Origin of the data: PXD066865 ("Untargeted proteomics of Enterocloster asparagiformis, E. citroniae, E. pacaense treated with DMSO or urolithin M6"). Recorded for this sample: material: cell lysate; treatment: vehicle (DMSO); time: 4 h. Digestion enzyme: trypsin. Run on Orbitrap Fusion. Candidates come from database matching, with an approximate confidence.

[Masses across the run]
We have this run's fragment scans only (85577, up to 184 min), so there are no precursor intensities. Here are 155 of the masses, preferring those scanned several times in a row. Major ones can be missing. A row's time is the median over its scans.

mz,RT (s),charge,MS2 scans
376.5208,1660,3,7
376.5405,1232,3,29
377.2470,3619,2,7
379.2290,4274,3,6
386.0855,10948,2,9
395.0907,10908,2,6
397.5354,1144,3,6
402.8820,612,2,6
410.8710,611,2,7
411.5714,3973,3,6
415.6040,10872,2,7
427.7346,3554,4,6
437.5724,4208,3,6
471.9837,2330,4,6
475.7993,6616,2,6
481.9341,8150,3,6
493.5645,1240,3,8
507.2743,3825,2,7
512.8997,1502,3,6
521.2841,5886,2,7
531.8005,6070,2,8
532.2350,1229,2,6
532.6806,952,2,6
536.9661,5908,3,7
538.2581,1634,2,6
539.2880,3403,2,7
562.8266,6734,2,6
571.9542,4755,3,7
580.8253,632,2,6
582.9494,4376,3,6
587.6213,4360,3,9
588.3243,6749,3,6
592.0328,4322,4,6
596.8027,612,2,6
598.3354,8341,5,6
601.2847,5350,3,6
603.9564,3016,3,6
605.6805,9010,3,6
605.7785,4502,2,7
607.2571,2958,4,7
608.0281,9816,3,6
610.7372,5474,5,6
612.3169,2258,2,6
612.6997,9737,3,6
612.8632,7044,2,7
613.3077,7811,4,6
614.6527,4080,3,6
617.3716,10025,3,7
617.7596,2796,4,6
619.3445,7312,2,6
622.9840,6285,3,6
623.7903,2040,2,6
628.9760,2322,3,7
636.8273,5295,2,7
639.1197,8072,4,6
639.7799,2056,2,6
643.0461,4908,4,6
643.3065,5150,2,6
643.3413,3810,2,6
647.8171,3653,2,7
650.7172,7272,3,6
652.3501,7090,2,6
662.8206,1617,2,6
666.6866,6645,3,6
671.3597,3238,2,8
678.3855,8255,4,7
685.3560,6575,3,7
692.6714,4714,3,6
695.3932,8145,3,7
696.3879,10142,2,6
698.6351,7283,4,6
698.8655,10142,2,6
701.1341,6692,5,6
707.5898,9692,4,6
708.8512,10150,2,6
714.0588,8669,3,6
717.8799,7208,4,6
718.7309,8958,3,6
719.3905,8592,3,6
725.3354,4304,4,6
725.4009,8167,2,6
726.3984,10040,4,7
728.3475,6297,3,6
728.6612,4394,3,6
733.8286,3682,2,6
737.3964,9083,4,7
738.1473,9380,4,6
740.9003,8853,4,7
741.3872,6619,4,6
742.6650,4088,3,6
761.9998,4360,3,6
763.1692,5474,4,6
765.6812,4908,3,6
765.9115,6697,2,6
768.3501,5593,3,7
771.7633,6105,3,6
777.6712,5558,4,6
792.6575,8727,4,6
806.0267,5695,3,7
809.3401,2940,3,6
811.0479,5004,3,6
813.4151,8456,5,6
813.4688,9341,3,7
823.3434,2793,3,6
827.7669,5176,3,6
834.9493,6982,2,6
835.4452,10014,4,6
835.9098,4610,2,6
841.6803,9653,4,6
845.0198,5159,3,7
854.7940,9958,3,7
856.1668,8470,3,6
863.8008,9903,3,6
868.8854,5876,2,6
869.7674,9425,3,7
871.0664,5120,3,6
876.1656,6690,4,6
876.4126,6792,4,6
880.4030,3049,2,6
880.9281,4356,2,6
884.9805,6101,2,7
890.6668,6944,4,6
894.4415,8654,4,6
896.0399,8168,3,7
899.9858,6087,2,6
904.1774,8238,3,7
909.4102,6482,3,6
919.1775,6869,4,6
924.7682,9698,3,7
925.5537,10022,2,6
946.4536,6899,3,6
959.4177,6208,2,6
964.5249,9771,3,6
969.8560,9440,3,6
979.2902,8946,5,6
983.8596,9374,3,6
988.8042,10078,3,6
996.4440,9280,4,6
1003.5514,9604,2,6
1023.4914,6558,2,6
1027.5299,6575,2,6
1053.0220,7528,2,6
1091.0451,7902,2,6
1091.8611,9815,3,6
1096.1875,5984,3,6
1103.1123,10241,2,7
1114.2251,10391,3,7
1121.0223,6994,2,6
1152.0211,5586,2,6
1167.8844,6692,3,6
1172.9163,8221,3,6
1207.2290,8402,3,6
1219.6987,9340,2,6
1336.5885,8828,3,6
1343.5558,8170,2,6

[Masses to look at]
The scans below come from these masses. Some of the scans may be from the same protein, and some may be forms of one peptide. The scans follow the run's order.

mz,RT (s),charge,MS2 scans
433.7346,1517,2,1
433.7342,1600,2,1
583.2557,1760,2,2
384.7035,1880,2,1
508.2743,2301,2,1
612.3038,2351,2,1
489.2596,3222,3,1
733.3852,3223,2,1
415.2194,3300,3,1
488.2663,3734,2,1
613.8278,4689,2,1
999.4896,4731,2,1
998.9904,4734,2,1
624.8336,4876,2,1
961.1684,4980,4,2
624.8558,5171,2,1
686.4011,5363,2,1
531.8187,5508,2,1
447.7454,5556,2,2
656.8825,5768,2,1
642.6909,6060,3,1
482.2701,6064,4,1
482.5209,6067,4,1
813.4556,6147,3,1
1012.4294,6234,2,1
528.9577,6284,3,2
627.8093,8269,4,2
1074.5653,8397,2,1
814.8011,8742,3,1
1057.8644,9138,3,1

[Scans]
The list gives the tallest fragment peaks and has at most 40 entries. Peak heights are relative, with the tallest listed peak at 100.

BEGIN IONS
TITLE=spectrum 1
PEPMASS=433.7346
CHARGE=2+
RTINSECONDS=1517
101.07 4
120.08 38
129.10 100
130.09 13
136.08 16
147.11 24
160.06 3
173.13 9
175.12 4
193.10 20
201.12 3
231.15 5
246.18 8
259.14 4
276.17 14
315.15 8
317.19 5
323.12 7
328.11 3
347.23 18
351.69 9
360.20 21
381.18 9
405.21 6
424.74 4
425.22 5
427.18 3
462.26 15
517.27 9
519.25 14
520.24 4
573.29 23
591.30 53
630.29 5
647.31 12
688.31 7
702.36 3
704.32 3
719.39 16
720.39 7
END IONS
Match: QYLDTVK
Certainty: 60%
Competing matches: nothing close
Fragment ions: 147.11: y1 | 246.18: y2 | 347.23: y3 | 462.26: y4 | 405.21: b3 | 520.24: b4 | 129.10: y1-H2O | 130.09: y1-NH3 | 720.39: y6-H2O | 101.07: a1 | 425.22: precursor-NH3^2 | 136.08: imm(Y)

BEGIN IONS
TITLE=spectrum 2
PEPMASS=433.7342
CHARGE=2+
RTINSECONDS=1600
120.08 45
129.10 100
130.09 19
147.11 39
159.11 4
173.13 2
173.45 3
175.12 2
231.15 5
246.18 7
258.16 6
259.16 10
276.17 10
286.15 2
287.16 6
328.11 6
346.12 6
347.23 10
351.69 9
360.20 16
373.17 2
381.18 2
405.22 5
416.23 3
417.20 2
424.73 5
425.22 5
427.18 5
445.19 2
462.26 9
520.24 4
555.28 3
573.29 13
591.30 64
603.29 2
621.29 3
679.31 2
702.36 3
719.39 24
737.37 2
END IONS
Match: QYLDTVK
Certainty: 55%
Competing matches: nothing close
Fragment ions: 147.11: y1 | 246.18: y2 | 347.23: y3 | 462.26: y4 | 405.22: b3 | 520.24: b4 | 621.29: b5 | 129.10: y1-H2O | 130.09: y1-NH3 | 424.73: precursor-H2O^2 | 425.22: precursor-NH3^2

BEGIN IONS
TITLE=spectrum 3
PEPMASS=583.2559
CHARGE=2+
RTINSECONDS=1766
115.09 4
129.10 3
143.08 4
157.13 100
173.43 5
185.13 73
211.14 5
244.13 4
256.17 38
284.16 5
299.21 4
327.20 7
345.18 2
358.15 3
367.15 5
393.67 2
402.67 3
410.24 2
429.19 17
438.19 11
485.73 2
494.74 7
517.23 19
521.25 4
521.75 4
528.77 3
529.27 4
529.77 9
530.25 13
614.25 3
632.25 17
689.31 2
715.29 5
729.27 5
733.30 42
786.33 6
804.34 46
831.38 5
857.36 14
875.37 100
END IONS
Match: unidentified

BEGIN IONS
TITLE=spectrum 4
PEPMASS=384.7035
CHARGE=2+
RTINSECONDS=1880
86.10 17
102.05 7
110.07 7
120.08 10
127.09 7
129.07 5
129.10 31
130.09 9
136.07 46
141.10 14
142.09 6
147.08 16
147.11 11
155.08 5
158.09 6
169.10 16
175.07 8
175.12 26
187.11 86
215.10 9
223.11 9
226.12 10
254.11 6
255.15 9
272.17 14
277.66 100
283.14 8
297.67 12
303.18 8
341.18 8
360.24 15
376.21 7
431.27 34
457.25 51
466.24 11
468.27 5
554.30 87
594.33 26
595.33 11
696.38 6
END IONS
Match: DVPANPR
Certainty: 45%
Competing matches: nothing close
Fragment ions: 175.12: y1 | 272.17: y2 | 457.25: y4 | 554.30: y5 | 277.66: y5^2 | 215.10: b2 | 158.09: y1-NH3 | 255.15: y2-NH3 | 187.11: a2 | 141.10: int PA-CO | 169.10: int PA | 283.14: int PAN

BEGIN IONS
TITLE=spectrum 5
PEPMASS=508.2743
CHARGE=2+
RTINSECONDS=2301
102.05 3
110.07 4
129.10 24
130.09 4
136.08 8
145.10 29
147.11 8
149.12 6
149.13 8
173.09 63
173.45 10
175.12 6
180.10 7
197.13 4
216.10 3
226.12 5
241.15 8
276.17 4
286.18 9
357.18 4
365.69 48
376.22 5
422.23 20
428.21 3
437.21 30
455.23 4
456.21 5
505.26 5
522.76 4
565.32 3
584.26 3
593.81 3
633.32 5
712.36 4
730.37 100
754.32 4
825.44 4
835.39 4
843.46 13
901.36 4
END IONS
Match: TALPQETQK
Certainty: 99%
Competing matches: nothing close
Fragment ions: 147.11: y1 | 376.22: y3 | 505.26: y4 | 633.32: y5 | 730.37: y6 | 365.69: y6^2 | 843.46: y7 | 422.23: y7^2 | 173.09: b2 | 286.18: b3 | 129.10: y1-H2O | 130.09: y1-NH3 | 712.36: y6-H2O | 357.18: y6-NH3^2 | 825.44: y7-H2O | 145.10: a2 | 226.12: int PQ | 456.21: int PQET | 102.05: imm(E)

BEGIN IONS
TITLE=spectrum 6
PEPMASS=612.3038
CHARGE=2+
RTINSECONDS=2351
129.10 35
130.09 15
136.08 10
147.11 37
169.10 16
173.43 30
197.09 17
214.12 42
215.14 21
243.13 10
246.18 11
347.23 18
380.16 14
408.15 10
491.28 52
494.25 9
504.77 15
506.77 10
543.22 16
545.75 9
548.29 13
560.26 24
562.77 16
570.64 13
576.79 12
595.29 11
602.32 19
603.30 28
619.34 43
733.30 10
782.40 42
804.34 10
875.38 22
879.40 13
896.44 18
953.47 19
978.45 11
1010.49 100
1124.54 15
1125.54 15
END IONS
Match: VNGGNYQGSSIK
Certainty: 99%
Competing matches: nothing close
Fragment ions: 147.11: y1 | 347.23: y3 | 491.28: y5 | 619.34: y6 | 782.40: y7 | 896.44: y8 | 953.47: y9 | 1010.49: y10 | 1124.54: y11 | 562.77: y11^2 | 214.12: b2 | 129.10: y1-H2O | 130.09: y1-NH3 | 602.32: y6-NH3 | 197.09: b2-NH3 | 603.30: precursor-H2O^2 | 136.08: imm(Y) | 1125.54: y11 13C

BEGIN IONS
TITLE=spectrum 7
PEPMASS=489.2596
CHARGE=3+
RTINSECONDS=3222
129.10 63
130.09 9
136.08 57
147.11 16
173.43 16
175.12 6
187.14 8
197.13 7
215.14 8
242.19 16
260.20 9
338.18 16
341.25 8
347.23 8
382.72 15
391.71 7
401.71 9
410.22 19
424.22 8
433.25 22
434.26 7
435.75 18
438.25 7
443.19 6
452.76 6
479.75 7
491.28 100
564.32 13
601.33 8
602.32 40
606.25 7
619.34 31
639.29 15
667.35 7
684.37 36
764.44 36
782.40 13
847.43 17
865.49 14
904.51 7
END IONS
Against scan 6, this peptide measures about 242.16 Da heavier. Recurring here: that scan's y1, y3, y5, y6 and y7.
Match: LKVN[Deamidated]GGNYQGSSIK
Certainty: 80%
Competing matches: LKVNGGN[Deamidated]YQGSSIK (10%)
The peaks do not settle the modification site.
Fragment ions (first sequence): 147.11: y1 | 260.20: y2 | 347.23: y3 | 434.26: y4 | 491.28: y5 | 619.34: y6 | 782.40: y7 | 391.71: y7^2 | 242.19: b2 | 341.25: b3 | 684.37: b7 | 847.43: b8 | 424.22: b8^2 | 129.10: y1-H2O | 130.09: y1-NH3 | 601.33: y6-H2O | 602.32: y6-NH3 | 667.35: b7-NH3 | 136.08: imm(Y)

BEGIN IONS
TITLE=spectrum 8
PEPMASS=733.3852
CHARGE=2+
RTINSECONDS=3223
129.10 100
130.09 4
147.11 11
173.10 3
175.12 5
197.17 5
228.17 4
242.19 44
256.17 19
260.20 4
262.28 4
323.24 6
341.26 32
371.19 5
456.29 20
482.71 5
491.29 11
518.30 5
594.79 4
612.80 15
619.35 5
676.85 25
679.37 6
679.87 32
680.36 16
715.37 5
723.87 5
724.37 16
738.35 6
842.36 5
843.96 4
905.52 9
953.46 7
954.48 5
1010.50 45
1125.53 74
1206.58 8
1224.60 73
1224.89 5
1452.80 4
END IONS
Relative to scan 6, the neutral mass is about 242.16 Da heavier. Shared peaks include that scan's y1, y5, y6 and y10. Shifted by that mass: that scan's b2 to 456.29 (b4 here).
Match: LKVN[Deamidated]GGNYQGSSIK
Certainty: 99%
Competing matches: nothing close
Fragment ions: 147.11: y1 | 260.20: y2 | 491.29: y5 | 619.35: y6 | 1010.50: y10 | 1125.53: y11 | 1224.60: y12 | 612.80: y12^2 | 676.85: y13^2 | 242.19: b2 | 341.26: b3 | 456.29: b4 | 1206.58: b12 | 129.10: y1-H2O | 130.09: y1-NH3 | 594.79: b12-H2O^2 | 228.17: int KV

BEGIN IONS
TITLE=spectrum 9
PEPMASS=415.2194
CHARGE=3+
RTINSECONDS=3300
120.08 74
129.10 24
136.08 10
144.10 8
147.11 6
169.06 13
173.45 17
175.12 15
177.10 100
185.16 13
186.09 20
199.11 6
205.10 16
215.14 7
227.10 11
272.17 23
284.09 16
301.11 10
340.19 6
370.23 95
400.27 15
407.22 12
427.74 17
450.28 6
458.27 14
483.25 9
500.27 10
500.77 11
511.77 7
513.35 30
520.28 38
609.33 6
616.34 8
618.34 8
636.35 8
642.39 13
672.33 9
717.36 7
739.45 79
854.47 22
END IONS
Match: GFGQDPELKPR
Certainty: 99%
Competing matches: nothing close
Fragment ions: 175.12: y1 | 272.17: y2 | 400.27: y3 | 513.35: y4 | 642.39: y5 | 739.45: y6 | 370.23: y6^2 | 854.47: y7 | 427.74: y7^2 | 520.28: y9^2 | 205.10: b2 | 483.25: y8-NH3^2 | 511.77: y9-NH3^2 | 177.10: a2 | 186.09: int GQ | 199.11: int PE-CO | 227.10: int PE | 301.11: int GQD | 340.19: int PEL | 120.08: imm(F)

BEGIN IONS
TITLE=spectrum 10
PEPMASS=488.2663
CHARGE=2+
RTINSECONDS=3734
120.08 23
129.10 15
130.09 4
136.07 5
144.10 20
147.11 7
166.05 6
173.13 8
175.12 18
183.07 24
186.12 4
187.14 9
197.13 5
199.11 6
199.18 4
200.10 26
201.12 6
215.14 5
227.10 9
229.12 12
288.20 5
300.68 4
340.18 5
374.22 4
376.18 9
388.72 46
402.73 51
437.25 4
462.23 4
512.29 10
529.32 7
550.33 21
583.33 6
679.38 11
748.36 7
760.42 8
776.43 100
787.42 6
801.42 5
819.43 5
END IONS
Match: AQPELVYR
Certainty: 99%
Competing matches: nothing close
Fragment ions: 175.12: y1 | 437.25: y3 | 550.33: y4 | 679.38: y5 | 776.43: y6 | 388.72: y6^2 | 200.10: b2 | 183.07: b2-NH3 | 199.11: int PE-CO | 227.10: int PE | 340.18: int PEL | 136.07: imm(Y)

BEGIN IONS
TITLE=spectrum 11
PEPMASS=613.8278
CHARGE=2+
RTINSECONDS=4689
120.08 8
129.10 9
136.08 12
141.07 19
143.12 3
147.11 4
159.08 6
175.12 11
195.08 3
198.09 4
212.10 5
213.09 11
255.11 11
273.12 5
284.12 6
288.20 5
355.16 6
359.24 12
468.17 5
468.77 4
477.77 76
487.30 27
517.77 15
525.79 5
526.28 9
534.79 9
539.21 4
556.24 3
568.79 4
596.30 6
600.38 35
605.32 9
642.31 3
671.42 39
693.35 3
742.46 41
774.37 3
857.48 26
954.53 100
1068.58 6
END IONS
Match: GTNPDAAIQALR
Certainty: 99%
Competing matches: nothing close
Fragment ions: 175.12: y1 | 288.20: y2 | 359.24: y3 | 487.30: y4 | 600.38: y5 | 671.42: y6 | 742.46: y7 | 857.48: y8 | 954.53: y9 | 477.77: y9^2 | 1068.58: y10 | 534.79: y10^2 | 159.08: b2 | 273.12: b3 | 556.24: b6 | 468.77: y9-H2O^2 | 525.79: y10-H2O^2 | 526.28: y10-NH3^2 | 141.07: b2-H2O | 255.11: b3-H2O | 468.17: b5-NH3 | 539.21: b6-NH3 | 605.32: precursor-NH3^2 | 212.10: int NP | 213.09: int PD | 284.12: int PDA | 355.16: int PDAA | 596.30: int PDAAIQ

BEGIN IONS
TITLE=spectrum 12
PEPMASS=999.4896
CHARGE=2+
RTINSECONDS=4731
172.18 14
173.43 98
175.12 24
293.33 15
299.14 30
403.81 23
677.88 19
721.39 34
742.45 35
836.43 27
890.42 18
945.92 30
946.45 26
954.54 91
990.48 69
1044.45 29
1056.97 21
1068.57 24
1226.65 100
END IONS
Match: YYNDSKGTNPDAAIQALR with an M+1 precursor
Certainty: 90%
Competing matches: nothing close
Fragment ions: 175.12: y1 | 742.45: y7 | 954.54: y9 | 1068.57: y10 | 1226.65: y12 | 677.88: y13^2 | 721.39: y14^2 | 299.14: a2 | 990.48: precursor-NH3^2

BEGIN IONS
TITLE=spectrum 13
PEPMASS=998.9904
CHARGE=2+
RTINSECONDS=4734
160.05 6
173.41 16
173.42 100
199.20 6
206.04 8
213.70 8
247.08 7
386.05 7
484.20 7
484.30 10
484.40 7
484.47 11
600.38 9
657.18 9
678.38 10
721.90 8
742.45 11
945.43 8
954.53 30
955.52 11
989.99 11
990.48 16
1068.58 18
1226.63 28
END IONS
Relative to scan 11, this peptide measures about 770.33 Da heavier. Recurring here: that scan's y5, y7, y9 and y10.
Match: YYNDSKGTNPDAAIQALR
Certainty: 90%
Competing matches: nothing close
Fragment ions: 600.38: y5 | 742.45: y7 | 954.53: y9 | 1068.58: y10 | 1226.63: y12 | 989.99: precursor-H2O^2 | 990.48: precursor-NH3^2

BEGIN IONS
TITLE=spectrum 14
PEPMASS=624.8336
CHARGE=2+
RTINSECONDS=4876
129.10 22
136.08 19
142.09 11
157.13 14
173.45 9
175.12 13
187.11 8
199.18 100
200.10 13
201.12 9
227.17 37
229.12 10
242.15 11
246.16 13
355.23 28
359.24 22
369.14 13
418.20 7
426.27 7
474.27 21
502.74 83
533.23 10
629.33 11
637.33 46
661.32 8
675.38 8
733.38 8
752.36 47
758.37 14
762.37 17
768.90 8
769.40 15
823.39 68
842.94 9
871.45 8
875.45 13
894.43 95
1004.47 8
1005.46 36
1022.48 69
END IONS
Match: LIQAADYDIAR
Certainty: 99%
Competing matches: nothing close
Fragment ions: 175.12: y1 | 246.16: y2 | 359.24: y3 | 474.27: y4 | 637.33: y5 | 752.36: y6 | 823.39: y7 | 894.43: y8 | 1022.48: y9 | 227.17: b2 | 355.23: b3 | 426.27: b4 | 1005.46: y9-NH3 | 502.74: y9-H2O^2 | 758.37: b7-NH3 | 199.18: a2 | 200.10: int QA | 201.12: int DI-CO | 229.12: int DI | 242.15: int IQ | 136.08: imm(Y)

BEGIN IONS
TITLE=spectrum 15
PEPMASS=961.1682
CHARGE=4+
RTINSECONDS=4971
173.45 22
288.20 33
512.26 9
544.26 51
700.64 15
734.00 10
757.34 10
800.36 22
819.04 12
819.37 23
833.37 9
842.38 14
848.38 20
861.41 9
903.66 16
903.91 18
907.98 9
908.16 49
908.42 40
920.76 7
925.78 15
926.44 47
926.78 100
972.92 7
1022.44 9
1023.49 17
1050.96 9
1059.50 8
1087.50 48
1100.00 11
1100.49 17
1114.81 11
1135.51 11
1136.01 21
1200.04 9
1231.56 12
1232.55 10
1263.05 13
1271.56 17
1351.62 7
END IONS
Match: unassigned

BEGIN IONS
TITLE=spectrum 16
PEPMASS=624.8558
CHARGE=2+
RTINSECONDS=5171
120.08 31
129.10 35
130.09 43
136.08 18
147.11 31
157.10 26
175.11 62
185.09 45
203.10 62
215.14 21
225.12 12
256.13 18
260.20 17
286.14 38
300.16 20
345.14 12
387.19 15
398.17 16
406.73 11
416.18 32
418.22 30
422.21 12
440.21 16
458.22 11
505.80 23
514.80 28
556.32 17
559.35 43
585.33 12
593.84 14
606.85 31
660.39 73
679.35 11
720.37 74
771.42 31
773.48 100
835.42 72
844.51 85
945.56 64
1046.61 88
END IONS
Match: TTTTALTGEILK
Certainty: 99%
Competing matches: nothing close
Fragment ions: 147.11: y1 | 260.20: y2 | 559.35: y5 | 660.39: y6 | 773.48: y7 | 844.51: y8 | 945.56: y9 | 1046.61: y10 | 203.10: b2 | 129.10: y1-H2O | 130.09: y1-NH3 | 514.80: y10-H2O^2 | 185.09: b2-H2O | 286.14: b3-H2O | 387.19: b4-H2O | 458.22: b5-H2O | 175.11: a2 | 215.14: int LT | 300.16: int GEI

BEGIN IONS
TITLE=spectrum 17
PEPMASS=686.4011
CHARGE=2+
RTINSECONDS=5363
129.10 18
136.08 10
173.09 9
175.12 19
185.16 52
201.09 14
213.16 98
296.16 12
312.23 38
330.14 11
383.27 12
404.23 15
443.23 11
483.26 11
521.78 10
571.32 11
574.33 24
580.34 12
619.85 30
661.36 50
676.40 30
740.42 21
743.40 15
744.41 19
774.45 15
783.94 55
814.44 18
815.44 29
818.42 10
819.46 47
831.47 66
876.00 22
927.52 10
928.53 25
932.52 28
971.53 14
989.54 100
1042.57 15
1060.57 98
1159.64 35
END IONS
Match: VLVAGTGLSGISAAR
Certainty: 99%
Competing matches: nothing close
Fragment ions: 175.12: y1 | 404.23: y4 | 574.33: y6 | 661.36: y7 | 774.45: y8 | 831.47: y9 | 932.52: y10 | 989.54: y11 | 1060.57: y12 | 1159.64: y13 | 213.16: b2 | 312.23: b3 | 383.27: b4 | 814.44: y9-NH3 | 971.53: y11-H2O | 1042.57: y12-H2O | 521.78: y12-H2O^2 | 571.32: y13-H2O^2 | 185.16: a2
Probable second peptide in the scan: SNQLLAGPDIVSR, charge 2, m/z 685.38; its peaks: 330.14: b3 | 443.23: b4 | 743.40: y7 | 927.52: y9

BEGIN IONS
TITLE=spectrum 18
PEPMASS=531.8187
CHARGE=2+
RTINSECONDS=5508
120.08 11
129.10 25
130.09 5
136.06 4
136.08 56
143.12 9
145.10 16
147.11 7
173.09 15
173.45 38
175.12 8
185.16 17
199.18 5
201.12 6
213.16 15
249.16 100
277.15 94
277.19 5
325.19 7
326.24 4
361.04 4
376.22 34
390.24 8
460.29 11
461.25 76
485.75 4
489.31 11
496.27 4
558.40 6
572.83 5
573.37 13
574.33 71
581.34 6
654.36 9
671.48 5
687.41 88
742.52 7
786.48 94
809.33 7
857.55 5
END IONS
Match: YIVLIGQTR
Certainty: 65%
Competing matches: YLVLIGQTR (35%)
The I/L forms fit the peaks equally well.
Fragment ions (first sequence): 175.12: y1 | 461.25: y4 | 574.33: y5 | 687.41: y6 | 786.48: y7 | 277.15: b2 | 376.22: b3 | 489.31: b4 | 249.16: a2 | 185.16: int IV-CO | 213.16: int IV | 326.24: int IVL | 136.08: imm(Y)

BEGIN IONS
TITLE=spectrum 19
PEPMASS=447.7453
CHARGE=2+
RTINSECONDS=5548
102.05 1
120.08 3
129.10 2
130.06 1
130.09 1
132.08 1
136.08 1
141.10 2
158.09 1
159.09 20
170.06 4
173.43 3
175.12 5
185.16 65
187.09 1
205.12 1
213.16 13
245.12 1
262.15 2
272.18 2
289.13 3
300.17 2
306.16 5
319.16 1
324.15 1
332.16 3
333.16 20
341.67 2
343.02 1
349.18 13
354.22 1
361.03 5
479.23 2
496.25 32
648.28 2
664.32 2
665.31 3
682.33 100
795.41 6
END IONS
Match: VIWFSSR
Certainty: 99%
Competing matches: nothing close
Fragment ions: 175.12: y1 | 262.15: y2 | 349.18: y3 | 496.25: y4 | 682.33: y5 | 341.67: y5^2 | 795.41: y6 | 213.16: b2 | 158.09: y1-NH3 | 245.12: y2-NH3 | 332.16: y3-NH3 | 479.23: y4-NH3 | 664.32: y5-H2O | 665.31: y5-NH3 | 333.16: y5-NH3^2 | 185.16: a2 | 272.18: int IW-CO | 300.17: int IW | 120.08: imm(F) | 159.09: imm(W)

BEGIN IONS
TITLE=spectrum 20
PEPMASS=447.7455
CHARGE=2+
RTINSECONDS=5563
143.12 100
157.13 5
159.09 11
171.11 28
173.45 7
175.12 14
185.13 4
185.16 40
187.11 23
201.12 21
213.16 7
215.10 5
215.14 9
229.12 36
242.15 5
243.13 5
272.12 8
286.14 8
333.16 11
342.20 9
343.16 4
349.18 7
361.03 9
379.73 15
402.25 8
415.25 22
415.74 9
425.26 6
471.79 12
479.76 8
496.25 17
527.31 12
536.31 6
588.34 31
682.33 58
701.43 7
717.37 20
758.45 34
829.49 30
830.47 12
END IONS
Same precursor as scan 19 and at about the same time. The peaks in common include that scan's b2, y1, y3, y4 and y5.
Match: VIWFSSR
Certainty: 99%
Competing matches: nothing close
Fragment ions: 175.12: y1 | 349.18: y3 | 496.25: y4 | 682.33: y5 | 213.16: b2 | 333.16: y5-NH3^2 | 185.16: a2 | 159.09: imm(W)

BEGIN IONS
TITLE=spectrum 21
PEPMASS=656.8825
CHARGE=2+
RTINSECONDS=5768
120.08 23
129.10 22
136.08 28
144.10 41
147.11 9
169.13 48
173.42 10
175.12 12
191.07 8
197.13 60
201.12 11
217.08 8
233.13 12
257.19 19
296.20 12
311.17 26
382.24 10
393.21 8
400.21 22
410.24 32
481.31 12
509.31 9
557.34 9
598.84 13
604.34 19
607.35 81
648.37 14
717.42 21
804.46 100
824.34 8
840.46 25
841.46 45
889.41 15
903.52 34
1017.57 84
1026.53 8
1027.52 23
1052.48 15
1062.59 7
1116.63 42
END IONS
Match: VPVNVSLQSLTR
Certainty: 99%
Competing matches: nothing close
Fragment ions: 175.12: y1 | 604.34: y5 | 717.42: y6 | 804.46: y7 | 903.52: y8 | 1017.57: y9 | 1116.63: y10 | 607.35: y11^2 | 197.13: b2 | 296.20: b3 | 410.24: b4 | 509.31: b5 | 598.84: y11-NH3^2 | 393.21: b4-NH3 | 169.13: a2 | 382.24: a4 | 481.31: a5 | 648.37: precursor-NH3^2 | 201.12: int SL | 311.17: int PVN

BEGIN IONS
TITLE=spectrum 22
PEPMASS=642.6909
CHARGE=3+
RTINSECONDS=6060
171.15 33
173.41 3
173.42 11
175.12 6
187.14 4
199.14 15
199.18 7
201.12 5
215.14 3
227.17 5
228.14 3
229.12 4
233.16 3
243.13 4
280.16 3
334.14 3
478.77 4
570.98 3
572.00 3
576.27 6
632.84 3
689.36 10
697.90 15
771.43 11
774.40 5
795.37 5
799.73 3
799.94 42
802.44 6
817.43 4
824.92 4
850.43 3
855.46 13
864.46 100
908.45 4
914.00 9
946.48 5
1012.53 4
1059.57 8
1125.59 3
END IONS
Match: VVEGFLPVEHRIEFVR
Certainty: 90%
Competing matches: nothing close
Fragment ions: 175.12: y1 | 478.77: y7^2 | 697.90: y11^2 | 771.43: y12^2 | 799.94: y13^2 | 864.46: y14^2 | 914.00: y15^2 | 199.14: b2 | 632.84: y10-NH3^2 | 855.46: y14-H2O^2 | 171.15: a2 | 201.12: int VE-CO | 215.14: int IE-CO | 229.12: int VE | 243.13: int IE | 334.14: int EGF

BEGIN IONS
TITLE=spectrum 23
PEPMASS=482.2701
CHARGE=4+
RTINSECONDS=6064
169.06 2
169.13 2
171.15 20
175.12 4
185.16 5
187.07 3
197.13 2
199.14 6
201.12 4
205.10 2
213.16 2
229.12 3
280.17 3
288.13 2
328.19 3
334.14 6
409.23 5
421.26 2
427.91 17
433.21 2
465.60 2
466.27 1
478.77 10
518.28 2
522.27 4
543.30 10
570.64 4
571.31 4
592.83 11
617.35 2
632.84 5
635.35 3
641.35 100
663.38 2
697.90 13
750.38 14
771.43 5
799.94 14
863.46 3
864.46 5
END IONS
Same neutral mass as scan 22, in a different charge state and at about the same time. Shared peaks include scan 22's b2, y1, y7^2, y11^2, y12^2, y13^2 and y14^2.
Match: VVEGFLPVEHRIEFVR
Certainty: 99%
Competing matches: nothing close
Fragment ions: 175.12: y1 | 421.26: y3 | 663.38: y5 | 478.77: y7^2 | 543.30: y8^2 | 592.83: y9^2 | 641.35: y10^2 | 427.91: y10^3 | 697.90: y11^2 | 465.60: y11^3 | 771.43: y12^2 | 799.94: y13^2 | 864.46: y14^2 | 199.14: b2 | 328.19: b3 | 632.84: y10-NH3^2 | 171.15: a2 | 169.06: int EG-H2O | 169.13: int PV-CO | 187.07: int EG | 197.13: int PV | 201.12: int VE-CO | 205.10: int GF | 229.12: int VE | 334.14: int EGF | 433.21: int VEGF

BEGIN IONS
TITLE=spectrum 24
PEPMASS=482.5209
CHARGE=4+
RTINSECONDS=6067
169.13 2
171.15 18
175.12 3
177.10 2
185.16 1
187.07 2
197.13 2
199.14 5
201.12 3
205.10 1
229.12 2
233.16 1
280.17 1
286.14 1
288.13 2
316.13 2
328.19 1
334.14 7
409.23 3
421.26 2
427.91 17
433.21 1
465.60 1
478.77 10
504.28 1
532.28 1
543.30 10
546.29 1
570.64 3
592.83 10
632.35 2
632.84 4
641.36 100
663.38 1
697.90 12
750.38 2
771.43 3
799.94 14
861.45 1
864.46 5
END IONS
Match: VVEGFLPVEHRIEFVR with an M+1 precursor
Certainty: 99%
Competing matches: nothing close
Fragment ions: 175.12: y1 | 421.26: y3 | 663.38: y5 | 478.77: y7^2 | 543.30: y8^2 | 592.83: y9^2 | 641.36: y10^2 | 427.91: y10^3 | 697.90: y11^2 | 465.60: y11^3 | 771.43: y12^2 | 799.94: y13^2 | 864.46: y14^2 | 199.14: b2 | 328.19: b3 | 532.28: b5 | 632.35: b11^2 | 632.84: y10-NH3^2 | 171.15: a2 | 504.28: a5 | 169.13: int PV-CO | 177.10: int GF-CO | 187.07: int EG | 197.13: int PV | 201.12: int VE-CO | 205.10: int GF | 229.12: int VE | 286.14: int VEG | 316.13: int EGF-H2O | 334.14: int EGF | 433.21: int VEGF

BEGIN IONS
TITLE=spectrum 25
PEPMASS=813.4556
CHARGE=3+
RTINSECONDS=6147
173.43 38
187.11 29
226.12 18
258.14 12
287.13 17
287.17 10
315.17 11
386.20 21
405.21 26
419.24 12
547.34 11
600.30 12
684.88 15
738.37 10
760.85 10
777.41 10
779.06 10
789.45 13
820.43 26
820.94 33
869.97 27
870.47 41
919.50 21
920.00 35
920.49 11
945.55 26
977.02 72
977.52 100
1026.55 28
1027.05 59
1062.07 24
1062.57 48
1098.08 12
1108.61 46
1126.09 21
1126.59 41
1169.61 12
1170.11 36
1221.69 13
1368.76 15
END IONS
Match: unknown

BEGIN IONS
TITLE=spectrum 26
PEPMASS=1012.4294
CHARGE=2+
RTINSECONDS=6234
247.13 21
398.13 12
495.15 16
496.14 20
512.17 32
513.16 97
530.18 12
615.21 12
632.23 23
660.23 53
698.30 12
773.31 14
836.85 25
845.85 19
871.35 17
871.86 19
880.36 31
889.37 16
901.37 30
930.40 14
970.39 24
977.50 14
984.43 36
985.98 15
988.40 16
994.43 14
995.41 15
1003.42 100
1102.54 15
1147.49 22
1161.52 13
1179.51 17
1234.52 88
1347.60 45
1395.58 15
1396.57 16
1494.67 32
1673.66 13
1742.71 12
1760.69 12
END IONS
Match: QGDNDFLSYRTDYDSVE
Certainty: 90%
Competing matches: nothing close
Fragment ions: 247.13: y2 | 984.43: y8 | 1147.49: y9 | 1234.52: y10 | 1347.60: y11 | 1494.67: y12 | 530.18: b5 | 845.85: b14^2 | 889.37: b15^2 | 398.13: b4-NH3 | 512.17: b5-H2O | 513.16: b5-NH3 | 660.23: b6-NH3 | 773.31: b7-NH3 | 1179.51: b10-NH3 | 1395.58: b12-NH3 | 1673.66: b14-NH3 | 836.85: b14-H2O^2 | 1760.69: b15-NH3 | 880.36: b15-H2O^2 | 1003.42: precursor-H2O^2

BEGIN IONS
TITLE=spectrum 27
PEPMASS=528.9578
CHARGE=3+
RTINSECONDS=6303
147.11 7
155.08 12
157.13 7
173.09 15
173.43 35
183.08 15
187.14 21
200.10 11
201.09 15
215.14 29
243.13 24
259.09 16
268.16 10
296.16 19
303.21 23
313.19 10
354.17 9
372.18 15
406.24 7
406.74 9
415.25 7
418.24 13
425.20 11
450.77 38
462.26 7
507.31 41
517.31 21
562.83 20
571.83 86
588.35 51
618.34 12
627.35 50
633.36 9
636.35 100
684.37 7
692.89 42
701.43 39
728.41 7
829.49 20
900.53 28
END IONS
Match: EALEEIAQLAVDRK
Certainty: 99%
Competing matches: nothing close
Fragment ions: 147.11: y1 | 303.21: y2 | 418.24: y3 | 517.31: y4 | 588.35: y5 | 701.43: y6 | 829.49: y7 | 415.25: y7^2 | 900.53: y8 | 450.77: y8^2 | 507.31: y9^2 | 571.83: y10^2 | 636.35: y11^2 | 692.89: y12^2 | 462.26: y12^3 | 728.41: y13^2 | 201.09: b2 | 406.24: y7-H2O^2 | 406.74: y7-NH3^2 | 562.83: y10-H2O^2 | 627.35: y11-H2O^2 | 183.08: b2-H2O | 296.16: b3-H2O | 425.20: b4-H2O | 173.09: a2 | 200.10: int AQ | 215.14: int LE-CO | 243.13: int LE | 259.09: int EE | 313.19: int IAQ | 354.17: int LEE-H2O | 372.18: int LEE

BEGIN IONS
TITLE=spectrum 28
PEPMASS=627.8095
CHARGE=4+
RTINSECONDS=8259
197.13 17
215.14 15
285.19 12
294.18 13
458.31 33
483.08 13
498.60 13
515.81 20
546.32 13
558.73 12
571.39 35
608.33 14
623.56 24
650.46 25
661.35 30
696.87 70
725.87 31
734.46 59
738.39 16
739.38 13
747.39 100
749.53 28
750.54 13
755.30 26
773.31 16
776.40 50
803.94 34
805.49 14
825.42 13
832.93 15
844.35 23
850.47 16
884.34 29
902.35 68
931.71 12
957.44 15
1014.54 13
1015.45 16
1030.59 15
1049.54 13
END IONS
Match: no confident match

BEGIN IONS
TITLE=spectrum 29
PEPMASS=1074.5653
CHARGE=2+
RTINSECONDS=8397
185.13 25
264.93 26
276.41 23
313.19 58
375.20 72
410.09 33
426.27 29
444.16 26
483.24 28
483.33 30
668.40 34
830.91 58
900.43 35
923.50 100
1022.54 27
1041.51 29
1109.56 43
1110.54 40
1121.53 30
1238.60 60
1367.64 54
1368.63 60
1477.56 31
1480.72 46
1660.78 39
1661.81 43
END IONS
Match: IAQLLELEEGEPVFYIER
Certainty: 90%
Competing matches: nothing close
Fragment ions: 923.50: y7 | 1109.56: y9 | 1238.60: y10 | 1367.64: y11 | 1480.72: y12 | 185.13: b2 | 313.19: b3 | 426.27: b4 | 668.40: b6 | 1022.54: b9-NH3

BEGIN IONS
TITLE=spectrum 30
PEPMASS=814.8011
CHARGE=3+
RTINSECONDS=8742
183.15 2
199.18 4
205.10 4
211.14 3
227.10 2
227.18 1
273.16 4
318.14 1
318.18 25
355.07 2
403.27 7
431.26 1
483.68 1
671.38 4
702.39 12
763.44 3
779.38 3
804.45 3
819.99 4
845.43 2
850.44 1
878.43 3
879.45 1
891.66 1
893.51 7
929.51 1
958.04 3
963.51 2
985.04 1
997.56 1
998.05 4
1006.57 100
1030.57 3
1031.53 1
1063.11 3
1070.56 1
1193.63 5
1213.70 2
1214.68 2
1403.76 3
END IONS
Match: FGLIPEFIGRVPVNVSLQSLTR
Certainty: 90%
Competing matches: nothing close
Fragment ions: 804.45: y7 | 1213.70: y11 | 763.44: y14^2 | 893.51: y16^2 | 958.04: y17^2 | 1006.57: y18^2 | 1063.11: y19^2 | 205.10: b2 | 318.18: b3 | 431.26: b4 | 819.99: b15^2 | 997.56: y18-H2O^2 | 998.05: y18-NH3^2 | 403.27: a4 | 183.15: int IP-CO | 199.18: int LI-CO | 211.14: int IP | 227.10: int PE | 227.18: int LI

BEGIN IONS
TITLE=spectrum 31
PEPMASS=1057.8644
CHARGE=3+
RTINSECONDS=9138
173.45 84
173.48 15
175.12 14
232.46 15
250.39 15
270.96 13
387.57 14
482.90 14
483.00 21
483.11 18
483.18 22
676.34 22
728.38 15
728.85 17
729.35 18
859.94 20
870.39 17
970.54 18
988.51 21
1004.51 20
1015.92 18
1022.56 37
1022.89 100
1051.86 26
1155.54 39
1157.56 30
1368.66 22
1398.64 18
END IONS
Match: no reliable match

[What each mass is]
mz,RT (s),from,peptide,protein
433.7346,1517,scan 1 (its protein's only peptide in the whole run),QYLDTVK (uncertain),"Sporulation initiation inhibitor protein Soj (A0AA41FGB2), if the peptide is right (rests on one peptide)"
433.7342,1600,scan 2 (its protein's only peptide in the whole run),QYLDTVK (uncertain),"Sporulation initiation inhibitor protein Soj (A0AA41FGB2), if the peptide is right (rests on one peptide)"
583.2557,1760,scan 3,no label,-
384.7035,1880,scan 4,DVPANPR (only a guess),"clpX, if the peptide is right"
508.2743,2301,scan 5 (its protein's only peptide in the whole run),TALPQETQK,Leucine Rich Repeat protein (C0CZ32) (rests on one peptide)
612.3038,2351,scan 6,VNGGNYQGSSIK,Uncharacterized protein (A0A3E2V918)
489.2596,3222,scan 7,LKVN[Deamidated]GGNYQGSSIK (site uncertain),Uncharacterized protein (A0A3E2V918)
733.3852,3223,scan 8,LKVN[Deamidated]GGNYQGSSIK,Uncharacterized protein (A0A3E2V918)
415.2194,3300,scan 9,GFGQDPELKPR,murD
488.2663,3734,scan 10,AQPELVYR,clpX
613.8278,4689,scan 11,GTNPDAAIQALR,murD
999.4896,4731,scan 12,YYNDSKGTNPDAAIQALR with an M+1 precursor,murD
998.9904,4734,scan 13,YYNDSKGTNPDAAIQALR,murD
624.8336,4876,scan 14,LIQAADYDIAR,clpX
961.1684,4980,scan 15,no label,-
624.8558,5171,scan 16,TTTTALTGEILK,murD
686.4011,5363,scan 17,VLVAGTGLSGISAAR,murD
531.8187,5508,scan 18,YIVLIGQTR (I or L uncertain),murD
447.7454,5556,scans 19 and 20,VIWFSSR,murD
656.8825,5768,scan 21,VPVNVSLQSLTR,clpX
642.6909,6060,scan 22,VVEGFLPVEHRIEFVR,murD
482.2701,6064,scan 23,VVEGFLPVEHRIEFVR,murD
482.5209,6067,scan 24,VVEGFLPVEHRIEFVR with an M+1 precursor,murD
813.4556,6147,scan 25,no label,-
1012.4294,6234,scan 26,QGDNDFLSYRTDYDSVE,Uncharacterized protein (A0A3E2V918)
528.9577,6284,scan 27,EALEEIAQLAVDRK,clpX
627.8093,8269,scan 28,no label,-
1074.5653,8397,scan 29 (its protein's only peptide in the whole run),IAQLLELEEGEPVFYIER,GntR family transcriptional regulator (A0AA41FBU4) (rests on one peptide)
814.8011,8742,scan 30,FGLIPEFIGRVPVNVSLQSLTR,clpX
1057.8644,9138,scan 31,no label,-

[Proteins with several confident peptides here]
- Scans 6, 7, 8 and 26: 3 peptides of Uncharacterized protein (ABID13_003640, A0A3E2V918, Enterocloster citroniae). These scans cover residues 159-189 of its 189 residues.
- Scans 9, 11, 12, 13, 16, 17, 18, 19, 20, 22, 23 and 24: 8 peptides of UDP-N-acetylmuramoylalanine--D-glutamate ligase (murD, A0AA41FBP1, Enterocloster citroniae). These scans cover residues 7-21, 120-131, 227-244, 306-321, 328-345 and 377-385 of its 452 residues.
- Scans 10, 14, 21, 27 and 30: 5 peptides of ATP-dependent Clp protease ATP-binding subunit ClpX (clpX, C0D189, [Clostridium] asparagiforme). These scans cover residues 167-177, 298-319, 353-366 and 407-414 of its 438 residues. Scan 4 may belong here too.